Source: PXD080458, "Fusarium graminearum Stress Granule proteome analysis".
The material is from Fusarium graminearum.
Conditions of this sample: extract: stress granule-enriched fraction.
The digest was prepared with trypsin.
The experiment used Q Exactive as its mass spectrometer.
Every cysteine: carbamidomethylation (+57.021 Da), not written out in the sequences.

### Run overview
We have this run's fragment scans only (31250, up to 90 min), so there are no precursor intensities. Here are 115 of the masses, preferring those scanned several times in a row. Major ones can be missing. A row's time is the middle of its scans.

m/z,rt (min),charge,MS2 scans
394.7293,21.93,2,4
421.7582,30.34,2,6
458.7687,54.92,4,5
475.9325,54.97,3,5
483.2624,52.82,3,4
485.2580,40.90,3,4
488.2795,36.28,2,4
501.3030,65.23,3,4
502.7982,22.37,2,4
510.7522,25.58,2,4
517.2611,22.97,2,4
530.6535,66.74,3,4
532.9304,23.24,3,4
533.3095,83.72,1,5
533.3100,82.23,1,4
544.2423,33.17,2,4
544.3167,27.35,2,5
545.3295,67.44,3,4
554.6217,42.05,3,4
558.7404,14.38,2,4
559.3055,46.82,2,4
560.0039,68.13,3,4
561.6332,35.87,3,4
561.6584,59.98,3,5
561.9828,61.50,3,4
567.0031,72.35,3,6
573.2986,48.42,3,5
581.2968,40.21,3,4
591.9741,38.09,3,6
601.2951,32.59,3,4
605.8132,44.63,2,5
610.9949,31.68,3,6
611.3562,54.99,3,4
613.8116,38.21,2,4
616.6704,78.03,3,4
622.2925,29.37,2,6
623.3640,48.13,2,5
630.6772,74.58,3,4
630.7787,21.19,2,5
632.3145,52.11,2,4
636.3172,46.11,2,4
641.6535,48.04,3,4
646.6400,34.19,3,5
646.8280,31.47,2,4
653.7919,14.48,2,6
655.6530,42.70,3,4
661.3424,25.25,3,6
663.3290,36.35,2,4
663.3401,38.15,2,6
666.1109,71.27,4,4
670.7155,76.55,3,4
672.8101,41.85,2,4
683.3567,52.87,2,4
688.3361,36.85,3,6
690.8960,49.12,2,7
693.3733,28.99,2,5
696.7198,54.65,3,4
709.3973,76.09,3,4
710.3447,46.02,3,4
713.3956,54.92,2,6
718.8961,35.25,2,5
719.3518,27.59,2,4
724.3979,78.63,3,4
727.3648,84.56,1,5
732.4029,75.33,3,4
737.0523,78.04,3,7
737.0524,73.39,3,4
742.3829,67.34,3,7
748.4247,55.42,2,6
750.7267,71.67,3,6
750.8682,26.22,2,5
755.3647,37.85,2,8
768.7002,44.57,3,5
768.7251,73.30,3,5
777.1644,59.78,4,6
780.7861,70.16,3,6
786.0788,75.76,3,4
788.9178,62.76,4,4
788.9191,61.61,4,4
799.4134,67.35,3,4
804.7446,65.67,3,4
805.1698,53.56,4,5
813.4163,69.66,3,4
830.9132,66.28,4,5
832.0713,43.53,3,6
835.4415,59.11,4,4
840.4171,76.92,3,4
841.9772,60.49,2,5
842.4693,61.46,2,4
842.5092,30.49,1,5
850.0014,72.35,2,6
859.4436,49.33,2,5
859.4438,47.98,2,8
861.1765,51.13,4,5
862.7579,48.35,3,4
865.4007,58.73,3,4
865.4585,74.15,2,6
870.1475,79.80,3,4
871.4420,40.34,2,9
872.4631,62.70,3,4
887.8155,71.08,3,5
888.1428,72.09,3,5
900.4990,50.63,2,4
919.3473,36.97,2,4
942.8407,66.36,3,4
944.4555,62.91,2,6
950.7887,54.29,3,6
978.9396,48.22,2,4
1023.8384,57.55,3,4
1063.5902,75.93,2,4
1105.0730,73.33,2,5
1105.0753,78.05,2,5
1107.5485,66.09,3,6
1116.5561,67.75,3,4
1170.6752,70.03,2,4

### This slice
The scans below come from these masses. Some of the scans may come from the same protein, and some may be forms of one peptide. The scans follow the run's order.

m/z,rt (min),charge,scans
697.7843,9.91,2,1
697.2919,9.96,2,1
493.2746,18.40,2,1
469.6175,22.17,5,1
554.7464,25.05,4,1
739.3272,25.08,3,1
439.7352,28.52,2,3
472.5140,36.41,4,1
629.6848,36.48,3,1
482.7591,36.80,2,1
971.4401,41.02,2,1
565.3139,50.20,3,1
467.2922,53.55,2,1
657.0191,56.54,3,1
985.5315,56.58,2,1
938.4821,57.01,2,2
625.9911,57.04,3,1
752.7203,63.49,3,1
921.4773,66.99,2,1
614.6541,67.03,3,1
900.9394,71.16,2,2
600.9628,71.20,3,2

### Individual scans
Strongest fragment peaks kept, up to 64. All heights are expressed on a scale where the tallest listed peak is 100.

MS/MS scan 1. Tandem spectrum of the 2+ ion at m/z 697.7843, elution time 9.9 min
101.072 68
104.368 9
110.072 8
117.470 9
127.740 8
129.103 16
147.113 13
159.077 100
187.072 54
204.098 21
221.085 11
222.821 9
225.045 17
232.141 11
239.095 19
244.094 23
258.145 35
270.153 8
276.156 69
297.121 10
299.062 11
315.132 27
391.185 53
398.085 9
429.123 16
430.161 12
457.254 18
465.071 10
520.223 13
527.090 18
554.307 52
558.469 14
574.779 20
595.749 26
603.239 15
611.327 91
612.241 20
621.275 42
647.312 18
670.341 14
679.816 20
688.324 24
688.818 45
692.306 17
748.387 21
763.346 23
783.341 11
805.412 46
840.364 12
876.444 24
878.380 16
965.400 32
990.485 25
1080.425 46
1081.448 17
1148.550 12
Peaks accounted for: 147.113 y1, 276.156 y2, 391.185 y3, 520.223 y4, 621.275 y5, 692.306 y6, 763.346 y7, 878.380 y8, 965.400 y9, 1080.425 y10, 187.072 b2, 315.132 b3, 430.161 b4, 129.103 y1-H2O, 258.145 y2-H2O, 595.749 y11-H2O(2+), 297.121 b3-H2O, 159.077 a2, 244.094 int(QD), 101.072 Imm-Q
Sequence: DAQDSDAATEN(+0.98)EK (prob. 99%)

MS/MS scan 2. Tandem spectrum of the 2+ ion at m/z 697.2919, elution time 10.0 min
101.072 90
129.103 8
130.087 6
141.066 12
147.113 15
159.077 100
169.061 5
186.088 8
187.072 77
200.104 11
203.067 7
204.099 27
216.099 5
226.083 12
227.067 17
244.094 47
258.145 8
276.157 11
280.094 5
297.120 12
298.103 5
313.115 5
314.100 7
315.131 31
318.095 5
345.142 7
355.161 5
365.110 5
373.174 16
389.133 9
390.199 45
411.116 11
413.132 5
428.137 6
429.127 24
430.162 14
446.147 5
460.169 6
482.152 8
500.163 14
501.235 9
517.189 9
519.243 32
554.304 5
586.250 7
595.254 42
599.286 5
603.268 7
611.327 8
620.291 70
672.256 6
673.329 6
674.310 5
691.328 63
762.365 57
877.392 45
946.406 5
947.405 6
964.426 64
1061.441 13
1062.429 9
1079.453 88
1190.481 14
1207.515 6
Compared with scan 1, the neutral mass is about 0.98 Da lighter. Recurring here: that scan's b2, b3, b4, y1 and y2. Shifted by that mass: that scan's y3 to 390.199, y4 to 519.243, y5 to 620.291, y6 to 691.328, y7 to 762.365.
Peaks accounted for: 147.113 y1, 276.157 y2, 390.199 y3, 519.243 y4, 620.291 y5, 691.328 y6, 762.365 y7, 877.392 y8, 964.426 y9, 1079.453 y10, 1207.515 y11, 187.072 b2, 315.131 b3, 430.162 b4, 517.189 b5, 129.103 y1-H2O, 130.087 y1-NH3, 258.145 y2-H2O, 373.174 y3-NH3, 501.235 y4-H2O, 603.268 y5-NH3, 946.406 y9-H2O, 947.405 y9-NH3, 1061.441 y10-H2O, 1062.429 y10-NH3, 1190.481 y11-NH3, 595.254 y11-H2O(2+), 169.061 b2-H2O, 297.120 b3-H2O, 298.103 b3-NH3, 413.132 b4-NH3, 500.163 b5-NH3, 159.077 a2, 200.104 int(AQ), 203.067 int(DS), 216.099 int(QD-CO), 244.094 int(QD), 318.095 int(DSD), 345.142 int(TEN), 389.133 int(DSDA), 101.072 Imm-Q
Sequence: DAQDSDAATENEK (prob. 99%)

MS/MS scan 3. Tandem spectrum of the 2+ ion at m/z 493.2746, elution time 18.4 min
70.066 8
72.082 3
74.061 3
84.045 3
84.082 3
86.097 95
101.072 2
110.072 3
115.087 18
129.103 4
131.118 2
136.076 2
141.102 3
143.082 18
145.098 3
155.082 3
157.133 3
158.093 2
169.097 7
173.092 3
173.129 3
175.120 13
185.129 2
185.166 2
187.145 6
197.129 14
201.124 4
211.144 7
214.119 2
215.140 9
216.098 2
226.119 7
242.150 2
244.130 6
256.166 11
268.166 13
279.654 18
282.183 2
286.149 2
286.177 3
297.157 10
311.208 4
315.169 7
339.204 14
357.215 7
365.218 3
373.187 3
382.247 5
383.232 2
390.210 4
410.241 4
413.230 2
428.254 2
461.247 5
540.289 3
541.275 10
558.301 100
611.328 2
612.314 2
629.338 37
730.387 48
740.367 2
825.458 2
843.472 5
Peaks accounted for: 175.120 y1, 390.210 y3, 461.247 y4, 558.301 y5, 279.654 y5(2+), 629.338 y6, 315.169 y6(2+), 730.387 y7, 843.472 y8, 143.082 b2, 256.166 b3, 357.215 b4, 428.254 b5, 158.093 y1-NH3, 286.149 y2-NH3, 373.187 y3-NH3, 540.289 y5-H2O, 541.275 y5-NH3, 611.328 y6-H2O, 612.314 y6-NH3, 825.458 y8-H2O, 413.230 y8-H2O(2+), 339.204 b4-H2O, 410.241 b5-H2O, 115.087 a2, 141.102 int(AP-CO), 145.098 int(TA-CO), 155.082 int(TA-H2O), 157.133 int(AL-CO), 169.097 int(AP), 173.092 int(TA), 185.129 int(AL), 187.145 int(LT-CO), 197.129 int(LT-H2O), 215.140 int(LT), 216.098 int(SQ), 268.166 int(ALT-H2O), 286.177 int(ALT), 383.232 int(LTAP), 70.066 Imm-P, 74.061 Imm-T, 84.045 Imm-Q-NH3, 86.097 Imm-L/I, 101.072 Imm-Q
Sequence: AALTAPASQR (prob. 99%)

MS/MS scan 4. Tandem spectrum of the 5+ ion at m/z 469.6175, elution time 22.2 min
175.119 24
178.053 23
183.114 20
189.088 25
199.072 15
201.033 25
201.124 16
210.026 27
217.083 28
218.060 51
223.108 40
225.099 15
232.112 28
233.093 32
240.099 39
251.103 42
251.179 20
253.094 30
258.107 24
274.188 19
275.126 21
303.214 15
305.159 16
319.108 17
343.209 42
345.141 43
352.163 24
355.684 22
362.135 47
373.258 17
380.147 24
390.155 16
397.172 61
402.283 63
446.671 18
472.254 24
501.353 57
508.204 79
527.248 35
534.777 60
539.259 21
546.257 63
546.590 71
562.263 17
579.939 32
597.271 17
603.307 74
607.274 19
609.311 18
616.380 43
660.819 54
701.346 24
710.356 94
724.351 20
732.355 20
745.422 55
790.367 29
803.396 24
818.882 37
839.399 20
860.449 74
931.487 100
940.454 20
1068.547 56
Peaks accounted for: 303.214 y2, 402.283 y3, 501.353 y4, 251.179 y4(2+), 616.380 y5, 745.422 y6, 860.449 y7, 931.487 y8, 1068.547 y9, 534.777 y9(2+), 603.307 y10(2+), 660.819 y11(2+), 710.356 y12(2+), 790.367 y13(2+), 527.248 y13(3+), 818.882 y14(2+), 546.257 y14(3+), 579.939 y15(3+), 251.103 b2, 380.147 b3, 508.204 b4, 607.274 b5, 701.346 y12-H2O(2+), 233.093 b2-H2O, 362.135 b3-H2O, 223.108 a2, 183.114 int(VT-H2O), 189.088 int(SE-CO), 199.072 int(SE-H2O), 201.124 int(VT), 217.083 int(SE), 218.060 int(GC), 225.099 int(DH-CO), 240.099 int(EQ-H2O), 253.094 int(DH), 258.107 int(EQ), 275.126 int(HH), 319.108 int(TGC), 345.141 int(SEQ), 352.163 int(VDH), 390.155 int(DHH), 546.590 y14(3+) M+1
Sequence: YSEQVTGCVDHHADEDVVRK (prob. 99%)

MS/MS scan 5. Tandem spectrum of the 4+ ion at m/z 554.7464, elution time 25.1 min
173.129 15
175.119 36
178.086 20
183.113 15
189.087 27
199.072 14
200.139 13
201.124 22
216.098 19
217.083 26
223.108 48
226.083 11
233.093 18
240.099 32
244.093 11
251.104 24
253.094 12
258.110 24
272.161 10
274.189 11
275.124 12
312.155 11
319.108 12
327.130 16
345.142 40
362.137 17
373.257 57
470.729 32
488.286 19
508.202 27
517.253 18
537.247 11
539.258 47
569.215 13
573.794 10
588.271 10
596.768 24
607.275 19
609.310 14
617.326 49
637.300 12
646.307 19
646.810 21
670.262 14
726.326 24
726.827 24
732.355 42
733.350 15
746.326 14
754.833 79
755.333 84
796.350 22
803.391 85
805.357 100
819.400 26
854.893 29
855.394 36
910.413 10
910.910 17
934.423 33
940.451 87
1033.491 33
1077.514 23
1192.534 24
Against scan 4, the neutral mass is about 128.09 Da lighter. The peaks in common include scan 4's b2, b4 and b5. Shifted by that mass: that scan's y2 to 175.119 (y1 here), y3 to 274.189 (y2 here), y4 to 373.257 (y3 here), y5 to 488.286 (y4 here), y6 to 617.326 (y5 here).
Peaks accounted for: 175.119 y1, 274.189 y2, 373.257 y3, 488.286 y4, 617.326 y5, 732.355 y6, 803.391 y7, 940.451 y8, 470.729 y8(2+), 1077.514 y9, 539.258 y9(2+), 1192.534 y10, 596.768 y10(2+), 646.307 y11(2+), 726.326 y12(2+), 754.833 y13(2+), 805.357 y14(2+), 854.893 y15(2+), 251.104 b2, 508.202 b4, 607.275 b5, 637.300 y11-H2O(2+), 746.326 y13-NH3(2+), 796.350 y14-H2O(2+), 910.413 y16-NH3(2+), 233.093 b2-H2O, 362.137 b3-H2O, 223.108 a2, 173.129 int(VT-CO), 183.113 int(VT-H2O), 189.087 int(SE-CO), 199.072 int(SE-H2O), 201.124 int(VT), 217.083 int(SE), 240.099 int(EQ-H2O), 253.094 int(DH), 258.110 int(EQ), 275.124 int(HH), 319.108 int(TGC), 327.130 int(SEQ-H2O), 345.142 int(SEQ), 646.810 y11(2+) M+1, 726.827 y12(2+) M+1, 755.333 y13(2+) M+1, 855.394 y15(2+) M+1, 910.910 y16-NH3(2+) M+1
Sequence: YSEQVTGCVDHHADEDVVR (prob. 99%)

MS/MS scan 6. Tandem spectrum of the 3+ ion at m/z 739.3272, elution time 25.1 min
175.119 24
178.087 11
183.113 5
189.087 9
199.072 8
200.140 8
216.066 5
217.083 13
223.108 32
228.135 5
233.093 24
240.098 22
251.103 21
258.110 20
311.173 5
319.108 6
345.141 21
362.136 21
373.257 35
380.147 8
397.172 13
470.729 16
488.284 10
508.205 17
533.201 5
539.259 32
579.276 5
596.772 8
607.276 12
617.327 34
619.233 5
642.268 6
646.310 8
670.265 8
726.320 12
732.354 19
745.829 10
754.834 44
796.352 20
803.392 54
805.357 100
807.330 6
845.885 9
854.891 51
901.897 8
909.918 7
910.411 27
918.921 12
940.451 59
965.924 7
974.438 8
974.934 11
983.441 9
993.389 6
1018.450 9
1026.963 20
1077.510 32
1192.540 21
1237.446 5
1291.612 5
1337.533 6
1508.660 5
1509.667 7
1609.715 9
Same neutral mass as scan 5, in a different charge state and at about the same time. Shared peaks include that scan's y9(2+), y10, y10(2+), y11(2+), y12(2+), y13(2+), y14(2+) and y15(2+).
Peaks accounted for: 175.119 y1, 373.257 y3, 488.284 y4, 617.327 y5, 732.354 y6, 803.392 y7, 940.451 y8, 470.729 y8(2+), 1077.510 y9, 539.259 y9(2+), 1192.540 y10, 596.772 y10(2+), 1291.612 y11, 646.310 y11(2+), 726.320 y12(2+), 1508.660 y13, 754.834 y13(2+), 1609.715 y14, 805.357 y14(2+), 854.891 y15(2+), 918.921 y16(2+), 983.441 y17(2+), 1026.963 y18(2+), 251.103 b2, 380.147 b3, 508.205 b4, 607.276 b5, 745.829 y13-H2O(2+), 796.352 y14-H2O(2+), 845.885 y15-H2O(2+), 909.918 y16-H2O(2+), 910.411 y16-NH3(2+), 974.438 y17-H2O(2+), 974.934 y17-NH3(2+), 1018.450 y18-NH3(2+), 233.093 b2-H2O, 362.136 b3-H2O, 223.108 a2, 579.276 a5, 189.087 int(SE-CO), 199.072 int(SE-H2O), 200.140 int(QV-CO), 217.083 int(SE), 228.135 int(QV), 240.098 int(EQ-H2O), 258.110 int(EQ), 319.108 int(TGC), 345.141 int(SEQ), 1509.667 y13 M+1
Sequence: YSEQVTGCVDHHADEDVVR (prob. 99%)

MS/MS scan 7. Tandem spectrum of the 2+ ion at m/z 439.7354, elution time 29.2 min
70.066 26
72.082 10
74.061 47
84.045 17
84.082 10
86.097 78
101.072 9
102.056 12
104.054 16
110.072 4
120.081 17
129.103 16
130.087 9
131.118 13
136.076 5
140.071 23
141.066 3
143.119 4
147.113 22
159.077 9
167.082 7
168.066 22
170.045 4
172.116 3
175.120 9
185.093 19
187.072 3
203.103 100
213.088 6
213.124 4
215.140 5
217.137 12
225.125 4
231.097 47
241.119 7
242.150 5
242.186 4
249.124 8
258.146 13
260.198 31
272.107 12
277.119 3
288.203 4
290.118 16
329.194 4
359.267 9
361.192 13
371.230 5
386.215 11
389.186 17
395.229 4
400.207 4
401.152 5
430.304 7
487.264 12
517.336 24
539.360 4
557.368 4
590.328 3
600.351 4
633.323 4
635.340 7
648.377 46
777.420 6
Peaks accounted for: 147.113 y1, 260.198 y2, 359.267 y3, 430.304 y4, 517.336 y5, 648.377 y6, 777.420 y7, 231.097 b2, 129.103 y1-H2O, 130.087 y1-NH3, 242.186 y2-H2O, 213.088 b2-H2O, 74.061 a1, 203.103 a2, 141.066 int(SA-H2O), 159.077 int(SA), 258.146 int(SAV), 272.107 int(MSA-H2O), 290.118 int(MSA), 371.230 int(SAVL), 389.186 int(MSAV), 72.082 Imm-V, 84.045 Imm-E-H2O, 84.082 Imm-K-NH3, 86.097 Imm-L/I, 102.056 Imm-E, 104.054 Imm-M
Sequence: TEMSAVLK (prob. 99%)

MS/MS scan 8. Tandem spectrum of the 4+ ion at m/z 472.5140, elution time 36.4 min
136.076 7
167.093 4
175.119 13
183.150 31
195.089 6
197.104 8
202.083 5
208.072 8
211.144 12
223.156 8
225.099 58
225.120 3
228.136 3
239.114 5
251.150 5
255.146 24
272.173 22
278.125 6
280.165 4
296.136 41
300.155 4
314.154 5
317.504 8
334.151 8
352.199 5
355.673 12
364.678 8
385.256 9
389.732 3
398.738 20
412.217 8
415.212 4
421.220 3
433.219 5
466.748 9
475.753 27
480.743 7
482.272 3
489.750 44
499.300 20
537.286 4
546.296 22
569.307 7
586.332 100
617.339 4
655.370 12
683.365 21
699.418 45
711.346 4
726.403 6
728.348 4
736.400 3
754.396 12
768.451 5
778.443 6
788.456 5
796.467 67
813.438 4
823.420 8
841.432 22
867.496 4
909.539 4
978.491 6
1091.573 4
Peaks accounted for: 175.119 y1, 272.173 y2, 385.256 y3, 499.300 y4, 586.332 y5, 699.418 y6, 796.467 y7, 398.738 y7(2+), 225.099 b2, 296.136 b3, 314.154 b6(2+), 728.348 b7, 364.678 b7(2+), 841.432 b8, 421.220 b8(2+), 978.491 b9, 489.750 b9(2+), 1091.573 b10, 546.296 b10(2+), 255.146 y2-NH3, 482.272 y4-NH3, 569.307 y5-NH3, 389.732 y7-H2O(2+), 278.125 b3-H2O, 355.673 b7-H2O(2+), 823.420 b8-H2O, 412.217 b8-H2O(2+), 480.743 b9-H2O(2+), 537.286 b10-H2O(2+), 197.104 a2, 813.438 a8, 183.150 int(IP-CO), 202.083 int(SN), 211.144 int(IP), 223.156 int(LH-CO), 228.136 int(NL), 239.114 int(HT), 251.150 int(LH), 352.199 int(HTL), 433.219 int(PPHT), 683.365 int(PPHTLH)
Sequence: SHAPPHTLHIPLSNLPR (prob. 99%)

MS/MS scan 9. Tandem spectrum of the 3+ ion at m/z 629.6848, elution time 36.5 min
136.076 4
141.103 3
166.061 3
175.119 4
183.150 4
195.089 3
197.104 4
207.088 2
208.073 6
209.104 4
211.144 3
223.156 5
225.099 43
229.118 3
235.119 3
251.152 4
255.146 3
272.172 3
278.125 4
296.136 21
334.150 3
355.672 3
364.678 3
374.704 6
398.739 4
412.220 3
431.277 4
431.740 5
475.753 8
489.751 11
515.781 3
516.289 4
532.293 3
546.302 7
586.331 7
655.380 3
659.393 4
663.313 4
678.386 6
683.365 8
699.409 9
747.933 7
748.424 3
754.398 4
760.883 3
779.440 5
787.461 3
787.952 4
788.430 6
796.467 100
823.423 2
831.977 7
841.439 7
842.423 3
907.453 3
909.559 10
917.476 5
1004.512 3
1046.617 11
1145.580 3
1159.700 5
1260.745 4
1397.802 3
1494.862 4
The same neutral mass as scan 8, in a different charge state and at about the same time. Recurring here: scan 8's b7(2+), b8, b9(2+), y1, y2, y5, y7 and y7(2+).
Peaks accounted for: 175.119 y1, 272.172 y2, 586.331 y5, 796.467 y7, 398.739 y7(2+), 909.559 y8, 1046.617 y9, 1159.700 y10, 1260.745 y11, 1397.802 y12, 1494.862 y13, 747.933 y13(2+), 831.977 y15(2+), 225.099 b2, 296.136 b3, 364.678 b7(2+), 841.439 b8, 489.751 b9(2+), 255.146 y2-NH3, 779.440 y7-NH3, 787.461 y14-H2O(2+), 787.952 y14-NH3(2+), 207.088 b2-H2O, 278.125 b3-H2O, 355.672 b7-H2O(2+), 823.423 b8-H2O, 412.220 b8-H2O(2+), 197.104 a2, 183.150 int(IP-CO), 209.104 int(HA), 211.144 int(IP), 223.156 int(LH-CO), 235.119 int(PH), 251.152 int(LH), 546.302 int(PPHTL), 683.365 int(PPHTLH)
Sequence: SHAPPHTLHIPLSNLPR (prob. 99%)

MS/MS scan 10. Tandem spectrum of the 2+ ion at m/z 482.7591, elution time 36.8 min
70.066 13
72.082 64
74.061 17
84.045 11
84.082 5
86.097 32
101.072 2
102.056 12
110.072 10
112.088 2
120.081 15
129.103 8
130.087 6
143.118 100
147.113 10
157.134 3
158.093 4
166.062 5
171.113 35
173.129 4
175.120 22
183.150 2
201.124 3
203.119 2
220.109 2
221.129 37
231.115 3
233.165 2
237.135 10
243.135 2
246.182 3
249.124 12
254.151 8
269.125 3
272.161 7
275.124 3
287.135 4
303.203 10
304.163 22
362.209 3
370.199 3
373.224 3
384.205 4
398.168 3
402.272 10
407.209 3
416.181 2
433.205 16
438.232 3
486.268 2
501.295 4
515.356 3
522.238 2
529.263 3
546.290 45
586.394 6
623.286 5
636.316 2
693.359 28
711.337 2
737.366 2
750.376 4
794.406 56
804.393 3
Peaks accounted for: 175.120 y1, 304.163 y2, 433.205 y3, 546.290 y4, 693.359 y5, 794.406 y6, 171.113 b2, 272.161 b3, 158.093 y1-NH3, 287.135 y2-NH3, 416.181 y3-NH3, 529.263 y4-NH3, 438.232 y7-H2O(2+), 254.151 b3-H2O, 143.118 a2, 173.129 int(VT-CO), 201.124 int(VT), 221.129 int(TF-CO), 231.115 int(TF-H2O), 243.135 int(LE), 249.124 int(TF), 362.209 int(TFL), 72.082 Imm-V, 74.061 Imm-T, 84.045 Imm-E-H2O, 86.097 Imm-L/I, 102.056 Imm-E, 112.088 Imm-R-NH3, 120.081 Imm-F
Sequence: AVTFLEER (prob. 99%)

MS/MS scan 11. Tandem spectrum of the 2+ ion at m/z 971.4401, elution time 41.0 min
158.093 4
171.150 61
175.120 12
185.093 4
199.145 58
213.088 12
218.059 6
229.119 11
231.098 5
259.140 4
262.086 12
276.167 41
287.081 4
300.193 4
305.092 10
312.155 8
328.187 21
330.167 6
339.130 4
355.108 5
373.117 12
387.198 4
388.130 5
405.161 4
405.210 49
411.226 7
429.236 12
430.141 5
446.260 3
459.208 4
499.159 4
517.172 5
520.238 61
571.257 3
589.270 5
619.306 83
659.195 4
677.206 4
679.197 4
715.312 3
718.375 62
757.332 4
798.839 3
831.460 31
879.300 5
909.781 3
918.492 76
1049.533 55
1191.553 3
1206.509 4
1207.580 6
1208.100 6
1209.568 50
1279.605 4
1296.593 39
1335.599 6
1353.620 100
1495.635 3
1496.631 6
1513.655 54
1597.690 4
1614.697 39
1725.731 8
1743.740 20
Peaks accounted for: 175.120 y1, 276.167 y2, 405.210 y3, 520.238 y4, 619.306 y5, 718.375 y6, 831.460 y7, 918.492 y8, 1049.533 y9, 1209.568 y10, 1296.593 y11, 1353.620 y12, 1513.655 y13, 757.332 y13(2+), 1614.697 y14, 1743.740 y15, 199.145 b2, 328.187 b3, 429.236 b4, 589.270 b5, 158.093 y1-NH3, 259.140 y2-NH3, 387.198 y3-H2O, 1191.553 y10-H2O, 1335.599 y12-H2O, 1495.635 y13-H2O, 1496.631 y13-NH3, 798.839 y14-H2O(2+), 1725.731 y15-H2O, 411.226 b4-H2O, 571.257 b5-H2O, 715.312 b7-H2O, 1206.509 b11-H2O, 171.150 a2, 300.193 a3, 213.088 int(ET-H2O), 218.059 int(CG), 229.119 int(VE), 231.098 int(ET), 262.086 int(TC), 287.081 int(CGS-H2O), 305.092 int(CGS), 312.155 int(VET-H2O), 330.167 int(VET)
Sequence: VVETCGSCMSLVVDETR (prob. 99%)

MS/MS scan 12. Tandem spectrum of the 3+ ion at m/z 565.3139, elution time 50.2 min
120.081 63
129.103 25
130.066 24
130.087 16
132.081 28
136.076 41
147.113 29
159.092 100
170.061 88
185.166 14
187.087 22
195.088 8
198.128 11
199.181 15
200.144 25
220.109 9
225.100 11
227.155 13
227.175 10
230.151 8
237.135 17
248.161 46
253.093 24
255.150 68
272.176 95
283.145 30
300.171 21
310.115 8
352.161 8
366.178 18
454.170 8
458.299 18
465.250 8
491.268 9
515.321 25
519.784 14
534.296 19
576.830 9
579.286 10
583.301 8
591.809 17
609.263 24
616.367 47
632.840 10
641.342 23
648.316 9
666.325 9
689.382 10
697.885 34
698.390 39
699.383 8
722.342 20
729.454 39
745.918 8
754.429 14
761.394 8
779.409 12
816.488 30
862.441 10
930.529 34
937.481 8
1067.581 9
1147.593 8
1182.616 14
Peaks accounted for: 147.113 y1, 248.161 y2, 458.299 y4, 515.321 y5, 616.367 y6, 729.454 y7, 816.488 y8, 930.529 y9, 1067.581 y10, 534.296 y10(2+), 1182.616 y11, 591.809 y11(2+), 641.342 y12(2+), 697.885 y13(2+), 754.429 y14(2+), 300.171 b2, 129.103 y1-H2O, 130.087 y1-NH3, 230.151 y2-H2O, 583.301 y11-NH3(2+), 745.918 y14-NH3(2+), 272.176 a2, 199.181 int(LL-CO), 225.100 int(DH-CO), 227.175 int(LL), 253.093 int(DH), 352.161 int(VDH), 454.170 int(DHNS), 465.250 int(LVDH), 159.092 Imm-W, 698.390 y13(2+) M+1
Sequence: WLLVDHNSLTGPLTK (prob. 99%)

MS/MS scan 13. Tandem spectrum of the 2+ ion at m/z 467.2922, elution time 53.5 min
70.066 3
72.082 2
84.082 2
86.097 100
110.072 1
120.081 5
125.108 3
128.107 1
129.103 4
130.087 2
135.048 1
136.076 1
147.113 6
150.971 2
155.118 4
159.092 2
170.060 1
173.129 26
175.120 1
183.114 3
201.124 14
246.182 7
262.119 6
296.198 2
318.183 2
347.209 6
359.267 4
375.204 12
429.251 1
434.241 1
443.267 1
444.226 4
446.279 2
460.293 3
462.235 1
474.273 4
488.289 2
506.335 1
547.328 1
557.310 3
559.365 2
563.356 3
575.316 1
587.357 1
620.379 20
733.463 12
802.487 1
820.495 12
Peaks accounted for: 147.113 y1, 246.182 y2, 359.267 y3, 506.335 y4, 563.356 y5, 620.379 y6, 733.463 y7, 820.495 y8, 201.124 b2, 575.316 b6, 129.103 y1-H2O, 130.087 y1-NH3, 802.487 y8-H2O, 183.114 b2-H2O, 296.198 b3-H2O, 557.310 b6-H2O, 173.129 a2, 547.328 a6, 262.119 int(GGF), 318.183 int(GFL), 375.204 int(LGGF), 72.082 Imm-V, 84.082 Imm-K-NH3, 86.097 Imm-L/I, 120.081 Imm-F
Sequence: LSLGGFLVK (prob. 99%)

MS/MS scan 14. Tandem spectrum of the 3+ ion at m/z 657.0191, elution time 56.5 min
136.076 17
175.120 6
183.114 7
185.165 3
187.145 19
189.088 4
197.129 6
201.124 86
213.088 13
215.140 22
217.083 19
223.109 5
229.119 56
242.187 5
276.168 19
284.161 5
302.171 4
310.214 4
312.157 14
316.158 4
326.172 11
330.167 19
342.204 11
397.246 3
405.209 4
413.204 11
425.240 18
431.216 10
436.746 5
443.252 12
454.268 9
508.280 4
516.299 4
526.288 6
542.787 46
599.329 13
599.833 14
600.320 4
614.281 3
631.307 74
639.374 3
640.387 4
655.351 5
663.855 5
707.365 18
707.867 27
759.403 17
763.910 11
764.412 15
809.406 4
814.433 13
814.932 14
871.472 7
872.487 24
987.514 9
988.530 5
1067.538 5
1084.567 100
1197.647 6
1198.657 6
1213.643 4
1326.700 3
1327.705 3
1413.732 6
Peaks accounted for: 175.120 y1, 276.168 y2, 405.209 y3, 631.307 y5, 316.158 y5(2+), 759.403 y6, 872.487 y7, 436.746 y7(2+), 987.514 y8, 1084.567 y9, 542.787 y9(2+), 1197.647 y10, 599.329 y10(2+), 1326.700 y11, 663.855 y11(2+), 1413.732 y12, 707.365 y12(2+), 763.910 y13(2+), 814.433 y14(2+), 229.119 b2, 342.204 b3, 443.252 b4, 614.281 y5-NH3, 1067.538 y9-NH3, 425.240 b4-H2O, 201.124 a2, 187.145 int(LT-CO), 189.088 int(SE-CO), 197.129 int(LT-H2O), 213.088 int(PD), 215.140 int(LT), 217.083 int(SE), 242.187 int(LK), 284.161 int(TLS-H2O), 302.171 int(TLS), 312.157 int(LSE-H2O), 326.172 int(LPD), 330.167 int(LSE), 431.216 int(TLSE), 454.268 int(PDLK), 599.833 y10(2+) M+1, 707.867 y12(2+) M+1, 764.412 y13(2+) M+1, 814.932 y14(2+) M+1, 1198.657 y10 M+1, 1327.705 y11 M+1
Sequence: DLLTLSELPDLKPEETR (prob. 99%)

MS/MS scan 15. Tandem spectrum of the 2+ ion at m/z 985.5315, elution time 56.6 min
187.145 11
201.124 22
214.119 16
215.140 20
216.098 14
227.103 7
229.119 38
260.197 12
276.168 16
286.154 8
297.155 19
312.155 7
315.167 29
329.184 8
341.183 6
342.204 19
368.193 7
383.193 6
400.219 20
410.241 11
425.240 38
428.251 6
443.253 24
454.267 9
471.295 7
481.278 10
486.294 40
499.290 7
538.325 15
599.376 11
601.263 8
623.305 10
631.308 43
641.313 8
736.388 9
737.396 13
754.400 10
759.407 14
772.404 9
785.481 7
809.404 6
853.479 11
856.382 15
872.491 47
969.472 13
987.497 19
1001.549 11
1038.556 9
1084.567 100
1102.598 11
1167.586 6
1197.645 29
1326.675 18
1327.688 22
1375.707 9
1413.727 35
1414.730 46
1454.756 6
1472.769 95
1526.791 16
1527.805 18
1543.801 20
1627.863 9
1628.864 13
Peaks accounted for: 276.168 y2, 631.308 y5, 759.407 y6, 872.491 y7, 1084.567 y9, 1197.645 y10, 1326.675 y11, 1413.727 y12, 1526.791 y13, 1627.863 y14, 229.119 b2, 342.204 b3, 443.253 b4, 772.404 b7, 425.240 b4-H2O, 538.325 b5-H2O, 754.400 b7-H2O, 201.124 a2, 187.145 int(LT-CO), 215.140 int(LT), 227.103 int(PE), 454.267 int(PDLK), 1327.688 y11 M+1, 1414.730 y12 M+1, 1527.805 y13 M+1, 1628.864 y14 M+1
Sequence: DLLTLSELPDLKPEETR with an M+1 precursor (prob. 99%)

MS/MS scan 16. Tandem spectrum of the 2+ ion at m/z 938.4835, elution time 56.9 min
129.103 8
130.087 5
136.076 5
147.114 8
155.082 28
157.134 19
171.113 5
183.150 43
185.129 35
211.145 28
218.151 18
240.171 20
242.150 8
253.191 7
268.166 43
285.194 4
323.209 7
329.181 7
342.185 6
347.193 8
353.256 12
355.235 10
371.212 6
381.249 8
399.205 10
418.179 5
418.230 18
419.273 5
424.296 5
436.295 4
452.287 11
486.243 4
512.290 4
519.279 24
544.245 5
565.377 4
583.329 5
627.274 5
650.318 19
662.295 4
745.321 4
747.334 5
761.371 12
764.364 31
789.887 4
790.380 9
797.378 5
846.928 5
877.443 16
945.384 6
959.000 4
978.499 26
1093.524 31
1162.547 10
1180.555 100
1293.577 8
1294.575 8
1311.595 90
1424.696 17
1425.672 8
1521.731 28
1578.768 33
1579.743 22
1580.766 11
Peaks accounted for: 147.114 y1, 218.151 y2, 347.193 y3, 418.230 y4, 519.279 y5, 650.318 y6, 764.364 y7, 877.443 y8, 978.499 y9, 1093.524 y10, 1180.555 y11, 1311.595 y12, 1521.731 y14, 761.371 y14(2+), 1578.768 y15, 789.887 y15(2+), 185.129 b2, 355.235 b4, 452.287 b5, 565.377 b6, 129.103 y1-H2O, 130.087 y1-NH3, 329.181 y3-H2O, 747.334 y7-NH3, 1162.547 y11-H2O, 1293.577 y12-H2O, 1294.575 y12-NH3, 157.134 a2, 424.296 a5, 155.082 int(GP), 171.113 int(IG), 183.150 int(PI-CO), 211.145 int(PI), 242.150 int(AIG), 268.166 int(IGP), 342.185 int(PIM), 381.249 int(IGPI), 399.205 int(GPIM), 418.179 int(NMTA), 544.245 int(PIMSD)
Sequence: LAIGPIMSDTINMTAEAK (prob. 99%)

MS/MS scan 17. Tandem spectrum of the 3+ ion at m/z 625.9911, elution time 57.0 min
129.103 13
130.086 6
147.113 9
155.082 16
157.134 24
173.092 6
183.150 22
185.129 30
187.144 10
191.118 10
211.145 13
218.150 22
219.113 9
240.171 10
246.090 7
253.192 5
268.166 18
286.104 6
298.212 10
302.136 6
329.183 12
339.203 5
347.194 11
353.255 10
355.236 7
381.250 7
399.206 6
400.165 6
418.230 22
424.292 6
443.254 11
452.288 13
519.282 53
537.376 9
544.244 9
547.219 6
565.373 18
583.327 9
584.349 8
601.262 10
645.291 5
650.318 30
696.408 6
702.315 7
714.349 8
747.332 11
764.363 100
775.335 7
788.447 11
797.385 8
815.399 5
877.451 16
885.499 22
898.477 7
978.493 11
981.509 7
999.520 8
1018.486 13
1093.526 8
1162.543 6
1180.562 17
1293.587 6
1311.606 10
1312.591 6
Same neutral mass as scan 16, at another charge and at about the same time. Recurring here: scan 16's y5, y6, y7, y8, y9, y10, y11 and y12.
Peaks accounted for: 147.113 y1, 218.150 y2, 347.194 y3, 418.230 y4, 519.282 y5, 650.318 y6, 764.363 y7, 877.451 y8, 978.493 y9, 1093.526 y10, 1180.562 y11, 1311.606 y12, 185.129 b2, 298.212 b3, 355.236 b4, 452.288 b5, 565.373 b6, 696.408 b7, 898.477 b9, 999.520 b10, 129.103 y1-H2O, 130.086 y1-NH3, 329.183 y3-H2O, 747.332 y7-NH3, 1162.543 y11-H2O, 1293.587 y12-H2O, 981.509 b10-H2O, 157.134 a2, 424.292 a5, 537.376 a6, 155.082 int(GP), 173.092 int(TA), 183.150 int(PI-CO), 211.145 int(PI), 246.090 int(NM), 268.166 int(IGP), 302.136 int(TAE), 339.203 int(AIGP), 381.250 int(IGPI), 399.206 int(GPIM), 544.244 int(PIMSD), 645.291 int(PIMSDT)
Sequence: LAIGPIMSDTINMTAEAK (prob. 99%)

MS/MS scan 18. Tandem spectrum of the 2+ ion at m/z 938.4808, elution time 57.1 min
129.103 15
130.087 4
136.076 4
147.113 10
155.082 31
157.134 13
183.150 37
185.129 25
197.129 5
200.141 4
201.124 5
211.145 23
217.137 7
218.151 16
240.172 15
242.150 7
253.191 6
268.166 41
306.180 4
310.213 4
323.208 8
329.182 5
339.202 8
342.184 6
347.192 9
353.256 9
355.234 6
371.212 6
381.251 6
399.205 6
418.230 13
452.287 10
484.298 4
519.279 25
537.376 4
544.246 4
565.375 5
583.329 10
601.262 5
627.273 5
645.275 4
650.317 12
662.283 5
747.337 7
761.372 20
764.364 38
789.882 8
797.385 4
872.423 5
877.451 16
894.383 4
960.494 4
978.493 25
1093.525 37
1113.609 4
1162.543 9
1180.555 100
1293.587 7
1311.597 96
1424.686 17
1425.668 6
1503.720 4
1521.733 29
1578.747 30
Same neutral mass as scan 17, at another charge and at about the same time. The peaks in common include that scan's y5, y6, y7, y8, y9, y10, y11 and y12.
Peaks accounted for: 147.113 y1, 218.151 y2, 347.192 y3, 418.230 y4, 519.279 y5, 650.317 y6, 764.364 y7, 877.451 y8, 978.493 y9, 1093.525 y10, 1180.555 y11, 1311.597 y12, 1424.686 y13, 1521.733 y14, 761.372 y14(2+), 1578.747 y15, 789.882 y15(2+), 185.129 b2, 355.234 b4, 452.287 b5, 565.375 b6, 129.103 y1-H2O, 130.087 y1-NH3, 200.141 y2-H2O, 201.124 y2-NH3, 329.182 y3-H2O, 747.337 y7-NH3, 960.494 y9-H2O, 1162.543 y11-H2O, 1293.587 y12-H2O, 1503.720 y14-H2O, 157.134 a2, 537.376 a6, 155.082 int(GP), 183.150 int(PI-CO), 211.145 int(PI), 242.150 int(AIG), 268.166 int(IGP), 339.202 int(AIGP), 342.184 int(PIM), 381.251 int(IGPI), 399.205 int(GPIM), 544.246 int(PIMSD)
Sequence: LAIGPIMSDTINMTAEAK (prob. 99%)

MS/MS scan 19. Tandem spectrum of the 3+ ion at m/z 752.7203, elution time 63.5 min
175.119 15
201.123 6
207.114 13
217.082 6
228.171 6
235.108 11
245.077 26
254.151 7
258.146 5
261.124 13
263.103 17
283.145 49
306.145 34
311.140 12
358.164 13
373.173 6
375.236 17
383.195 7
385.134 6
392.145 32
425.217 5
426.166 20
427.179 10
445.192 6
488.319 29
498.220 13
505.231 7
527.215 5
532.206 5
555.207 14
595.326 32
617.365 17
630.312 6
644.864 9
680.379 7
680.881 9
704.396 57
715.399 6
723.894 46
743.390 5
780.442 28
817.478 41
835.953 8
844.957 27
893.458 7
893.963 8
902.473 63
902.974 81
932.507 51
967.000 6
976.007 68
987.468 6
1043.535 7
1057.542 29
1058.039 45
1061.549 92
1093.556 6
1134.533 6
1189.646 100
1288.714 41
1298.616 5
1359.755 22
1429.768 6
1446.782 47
Peaks accounted for: 175.119 y1, 375.236 y3, 488.319 y4, 617.365 y5, 704.396 y6, 817.478 y7, 932.507 y8, 1061.549 y9, 1189.646 y10, 595.326 y10(2+), 1288.714 y11, 644.864 y11(2+), 1359.755 y12, 680.379 y12(2+), 1446.782 y13, 723.894 y13(2+), 780.442 y14(2+), 844.957 y15(2+), 902.473 y16(2+), 976.007 y17(2+), 1057.542 y18(2+), 306.145 b3, 1043.535 y9-H2O, 1429.768 y13-NH3, 835.953 y15-H2O(2+), 893.963 y16-NH3(2+), 967.000 y17-H2O(2+), 201.123 int(IS), 207.114 int(AY-CO), 217.082 int(SE), 228.171 int(VK), 235.108 int(AY), 245.077 int(DE), 258.146 int(KE), 263.103 int(FD), 283.145 int(YF-CO), 311.140 int(YF), 358.164 int(DEI), 373.173 int(KED), 392.145 int(FDE), 426.166 int(YFD), 445.192 int(DEIS), 505.231 int(FDEI), 555.207 int(YFDE), 680.881 y12(2+) M+1, 902.974 y16(2+) M+1, 1058.039 y18(2+) M+1
Sequence: AAYFDEISAVKEDISELSLR (prob. 99%)

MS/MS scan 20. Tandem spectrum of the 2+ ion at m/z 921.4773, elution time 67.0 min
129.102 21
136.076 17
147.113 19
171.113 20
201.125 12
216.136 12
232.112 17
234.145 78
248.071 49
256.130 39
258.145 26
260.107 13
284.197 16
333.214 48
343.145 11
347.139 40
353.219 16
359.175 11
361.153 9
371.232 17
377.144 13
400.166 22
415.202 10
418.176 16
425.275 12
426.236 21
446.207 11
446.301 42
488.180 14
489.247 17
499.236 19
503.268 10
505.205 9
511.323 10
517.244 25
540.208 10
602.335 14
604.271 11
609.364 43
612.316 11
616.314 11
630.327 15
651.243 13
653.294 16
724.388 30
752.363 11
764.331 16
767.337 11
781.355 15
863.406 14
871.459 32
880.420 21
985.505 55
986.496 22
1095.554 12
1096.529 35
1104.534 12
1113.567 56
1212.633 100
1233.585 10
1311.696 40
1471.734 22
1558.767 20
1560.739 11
Peaks accounted for: 147.113 y1, 234.145 y2, 333.214 y3, 446.301 y4, 609.364 y5, 724.388 y6, 871.459 y7, 985.505 y8, 1113.567 y9, 1212.633 y10, 1311.696 y11, 1471.734 y12, 1558.767 y13, 171.113 b2, 284.197 b3, 371.232 b4, 630.327 b6, 1233.585 b11, 129.102 y1-H2O, 216.136 y2-H2O, 1095.554 y9-H2O, 1096.529 y9-NH3, 353.219 b4-H2O, 612.316 b6-H2O, 602.335 a6, 201.125 int(IS), 232.112 int(CV-CO), 248.071 int(SC), 258.145 int(GIS), 260.107 int(CV), 343.145 int(ISC-H2O), 347.139 int(SCV), 359.175 int(CVV), 361.153 int(ISC), 377.144 int(NFD), 418.176 int(GISC), 446.207 int(SCVV), 489.247 int(VQNF), 505.205 int(QNFD), 540.208 int(NFDY), 136.076 Imm-Y
Sequence: LGISCVVQNFDYLVSK (prob. 99%)

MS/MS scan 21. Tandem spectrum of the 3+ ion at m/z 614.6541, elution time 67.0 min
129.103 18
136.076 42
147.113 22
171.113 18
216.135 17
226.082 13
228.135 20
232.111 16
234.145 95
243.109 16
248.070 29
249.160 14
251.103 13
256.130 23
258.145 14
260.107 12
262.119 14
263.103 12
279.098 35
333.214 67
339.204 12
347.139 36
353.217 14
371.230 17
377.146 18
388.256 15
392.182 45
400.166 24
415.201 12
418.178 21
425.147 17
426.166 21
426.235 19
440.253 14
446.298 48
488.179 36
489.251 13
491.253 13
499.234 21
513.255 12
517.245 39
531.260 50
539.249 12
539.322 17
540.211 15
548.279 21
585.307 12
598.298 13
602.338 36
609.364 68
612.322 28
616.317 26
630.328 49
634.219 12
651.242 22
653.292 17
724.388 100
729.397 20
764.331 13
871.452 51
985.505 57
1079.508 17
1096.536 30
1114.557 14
The same neutral mass as scan 20, in a different charge state and at about the same time. Shared peaks include scan 20's y1, y2, y3, y4, y5, y6, y7 and y8.
Peaks accounted for: 147.113 y1, 234.145 y2, 333.214 y3, 446.298 y4, 609.364 y5, 724.388 y6, 871.452 y7, 985.505 y8, 171.113 b2, 371.230 b4, 531.260 b5, 630.328 b6, 729.397 b7, 129.103 y1-H2O, 216.135 y2-H2O, 1096.536 y9-NH3, 548.279 y9-H2O(2+), 598.298 y10-NH3(2+), 353.217 b4-H2O, 513.255 b5-H2O, 612.322 b6-H2O, 602.338 a6, 228.135 int(VQ), 232.111 int(CV-CO), 243.109 int(QN), 248.070 int(SC), 251.103 int(DY-CO), 258.145 int(GIS), 260.107 int(CV), 262.119 int(NF), 263.103 int(FD), 279.098 int(DY), 347.139 int(SCV), 377.146 int(NFD), 392.182 int(DYL), 418.178 int(GISC), 426.166 int(FDY), 491.253 int(DYLV), 539.249 int(FDYL), 540.211 int(NFDY), 136.076 Imm-Y
Sequence: LGISCVVQNFDYLVSK (prob. 99%)

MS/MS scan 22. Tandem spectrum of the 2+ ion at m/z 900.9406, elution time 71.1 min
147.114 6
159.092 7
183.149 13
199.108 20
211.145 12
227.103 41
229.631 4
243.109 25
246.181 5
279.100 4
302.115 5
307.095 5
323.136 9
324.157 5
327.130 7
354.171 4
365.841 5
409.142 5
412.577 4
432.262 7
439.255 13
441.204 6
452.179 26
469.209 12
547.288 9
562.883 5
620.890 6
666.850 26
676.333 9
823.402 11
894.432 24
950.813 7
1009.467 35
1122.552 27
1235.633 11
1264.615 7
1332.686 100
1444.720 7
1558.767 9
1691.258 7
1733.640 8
Peaks accounted for: 147.114 y1, 246.181 y2, 432.262 y3, 547.288 y4, 676.333 y5, 823.402 y6, 894.432 y7, 1009.467 y8, 1122.552 y9, 1235.633 y10, 1332.686 y11, 666.850 y11(2+), 1558.767 y13, 243.109 b3, 469.209 b5, 1444.720 y12-NH3, 323.136 b4-NH3, 452.179 b5-NH3, 183.149 int(PL-CO), 199.108 int(PE-CO), 211.145 int(PL), 227.103 int(PE), 302.115 int(DW), 324.157 int(PEP), 439.255 int(PLLD), 159.092 Imm-W
Sequence: AGNPEPLLDAFEDWVK (prob. 99%)

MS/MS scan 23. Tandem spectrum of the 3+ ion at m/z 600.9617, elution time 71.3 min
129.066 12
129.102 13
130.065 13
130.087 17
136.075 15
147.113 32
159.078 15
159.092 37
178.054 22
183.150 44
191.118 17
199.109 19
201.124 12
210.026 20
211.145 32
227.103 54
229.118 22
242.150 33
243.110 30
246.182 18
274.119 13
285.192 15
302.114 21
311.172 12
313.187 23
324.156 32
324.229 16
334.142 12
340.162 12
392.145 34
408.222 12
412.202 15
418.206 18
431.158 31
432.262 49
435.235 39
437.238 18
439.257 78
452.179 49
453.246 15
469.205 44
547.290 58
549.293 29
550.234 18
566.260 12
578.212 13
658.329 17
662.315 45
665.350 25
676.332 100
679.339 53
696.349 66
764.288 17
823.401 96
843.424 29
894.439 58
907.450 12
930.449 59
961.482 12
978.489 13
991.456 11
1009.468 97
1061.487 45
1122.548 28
Same neutral mass as scan 22, at another charge and at about the same time. Shared peaks include scan 22's y2, y3, y4, y5, y6, y7, y8 and y9.
Peaks accounted for: 147.113 y1, 246.182 y2, 432.262 y3, 547.290 y4, 676.332 y5, 823.401 y6, 412.202 y6(2+), 894.439 y7, 1009.468 y8, 1122.548 y9, 129.066 b2, 243.110 b3, 340.162 b4, 469.205 b5, 566.260 b6, 679.339 b7, 907.450 b9, 978.489 b10, 129.102 y1-H2O, 130.087 y1-NH3, 991.456 y8-H2O, 452.179 b5-NH3, 662.315 b7-NH3, 183.150 int(PL-CO), 199.109 int(PE-CO), 201.124 int(LD-CO), 211.145 int(PL), 227.103 int(PE), 229.118 int(LD), 274.119 int(DW-CO), 302.114 int(DW), 324.156 int(PEP), 324.229 int(PLL), 334.142 int(DAF), 392.145 int(FED), 431.158 int(EDW), 437.238 int(PEPL), 439.257 int(PLLD), 665.350 int(PEPLLD), 159.092 Imm-W
Sequence: AGNPEPLLDAFEDWVK (prob. 90%)

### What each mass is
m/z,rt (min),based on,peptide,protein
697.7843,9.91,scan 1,DAQDSDAATEN(+0.98)EK,DHHA2 domain-containing protein (A0A4E9DNE1)
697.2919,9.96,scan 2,DAQDSDAATENEK,DHHA2 domain-containing protein (A0A4E9DNE1)
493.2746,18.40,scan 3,AALTAPASQR,DHHA2 domain-containing protein (A0A4E9DNE1)
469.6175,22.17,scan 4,YSEQVTGCVDHHADEDVVRK,DHHA2 domain-containing protein (A0A4E9DNE1)
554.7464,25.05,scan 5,YSEQVTGCVDHHADEDVVR,DHHA2 domain-containing protein (A0A4E9DNE1)
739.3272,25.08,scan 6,YSEQVTGCVDHHADEDVVR,DHHA2 domain-containing protein (A0A4E9DNE1)
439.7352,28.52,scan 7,TEMSAVLK,DHHA2 domain-containing protein (A0A4E9DNE1)
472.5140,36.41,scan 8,SHAPPHTLHIPLSNLPR,DHHA2 domain-containing protein (A0A4E9DNE1)
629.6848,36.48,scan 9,SHAPPHTLHIPLSNLPR,DHHA2 domain-containing protein (A0A4E9DNE1)
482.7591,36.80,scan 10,AVTFLEER,DHHA2 domain-containing protein (A0A4E9DNE1)
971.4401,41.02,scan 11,VVETCGSCMSLVVDETR,DHHA2 domain-containing protein (A0A4E9DNE1)
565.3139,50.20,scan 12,WLLVDHNSLTGPLTK,DHHA2 domain-containing protein (A0A4E9DNE1)
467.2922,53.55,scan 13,LSLGGFLVK,DHHA2 domain-containing protein (A0A4E9DNE1)
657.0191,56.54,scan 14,DLLTLSELPDLKPEETR,DHHA2 domain-containing protein (A0A4E9DNE1)
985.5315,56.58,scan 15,DLLTLSELPDLKPEETR with an M+1 precursor,DHHA2 domain-containing protein (A0A4E9DNE1)
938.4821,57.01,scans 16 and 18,LAIGPIMSDTINMTAEAK,DHHA2 domain-containing protein (A0A4E9DNE1)
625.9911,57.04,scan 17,LAIGPIMSDTINMTAEAK,DHHA2 domain-containing protein (A0A4E9DNE1)
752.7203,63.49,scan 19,AAYFDEISAVKEDISELSLR,DHHA2 domain-containing protein (A0A4E9DNE1)
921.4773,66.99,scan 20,LGISCVVQNFDYLVSK,DHHA2 domain-containing protein (A0A4E9DNE1)
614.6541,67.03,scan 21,LGISCVVQNFDYLVSK,DHHA2 domain-containing protein (A0A4E9DNE1)
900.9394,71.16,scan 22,AGNPEPLLDAFEDWVK,DHHA2 domain-containing protein (A0A4E9DNE1)
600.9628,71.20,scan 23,AGNPEPLLDAFEDWVK,DHHA2 domain-containing protein (A0A4E9DNE1)

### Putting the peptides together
- Scans 1, 2, 3, 4, 5, 6, 7, 8, 9, 10, 11, 12, 13, 14, 15, 16, 17, 18, 19, 20, 21, 22 and 23: 15 peptides of DHHA2 domain-containing protein (FUG_LOCUS89272, A0A4E9DNE1, Gibberella zeae). These scans cover residues 7-15, 18-27, 56-72, 79-86, 94-145, 151-167, 177-189, 193-210, 218-225, 231-250 and 267-298 of its 388 residues.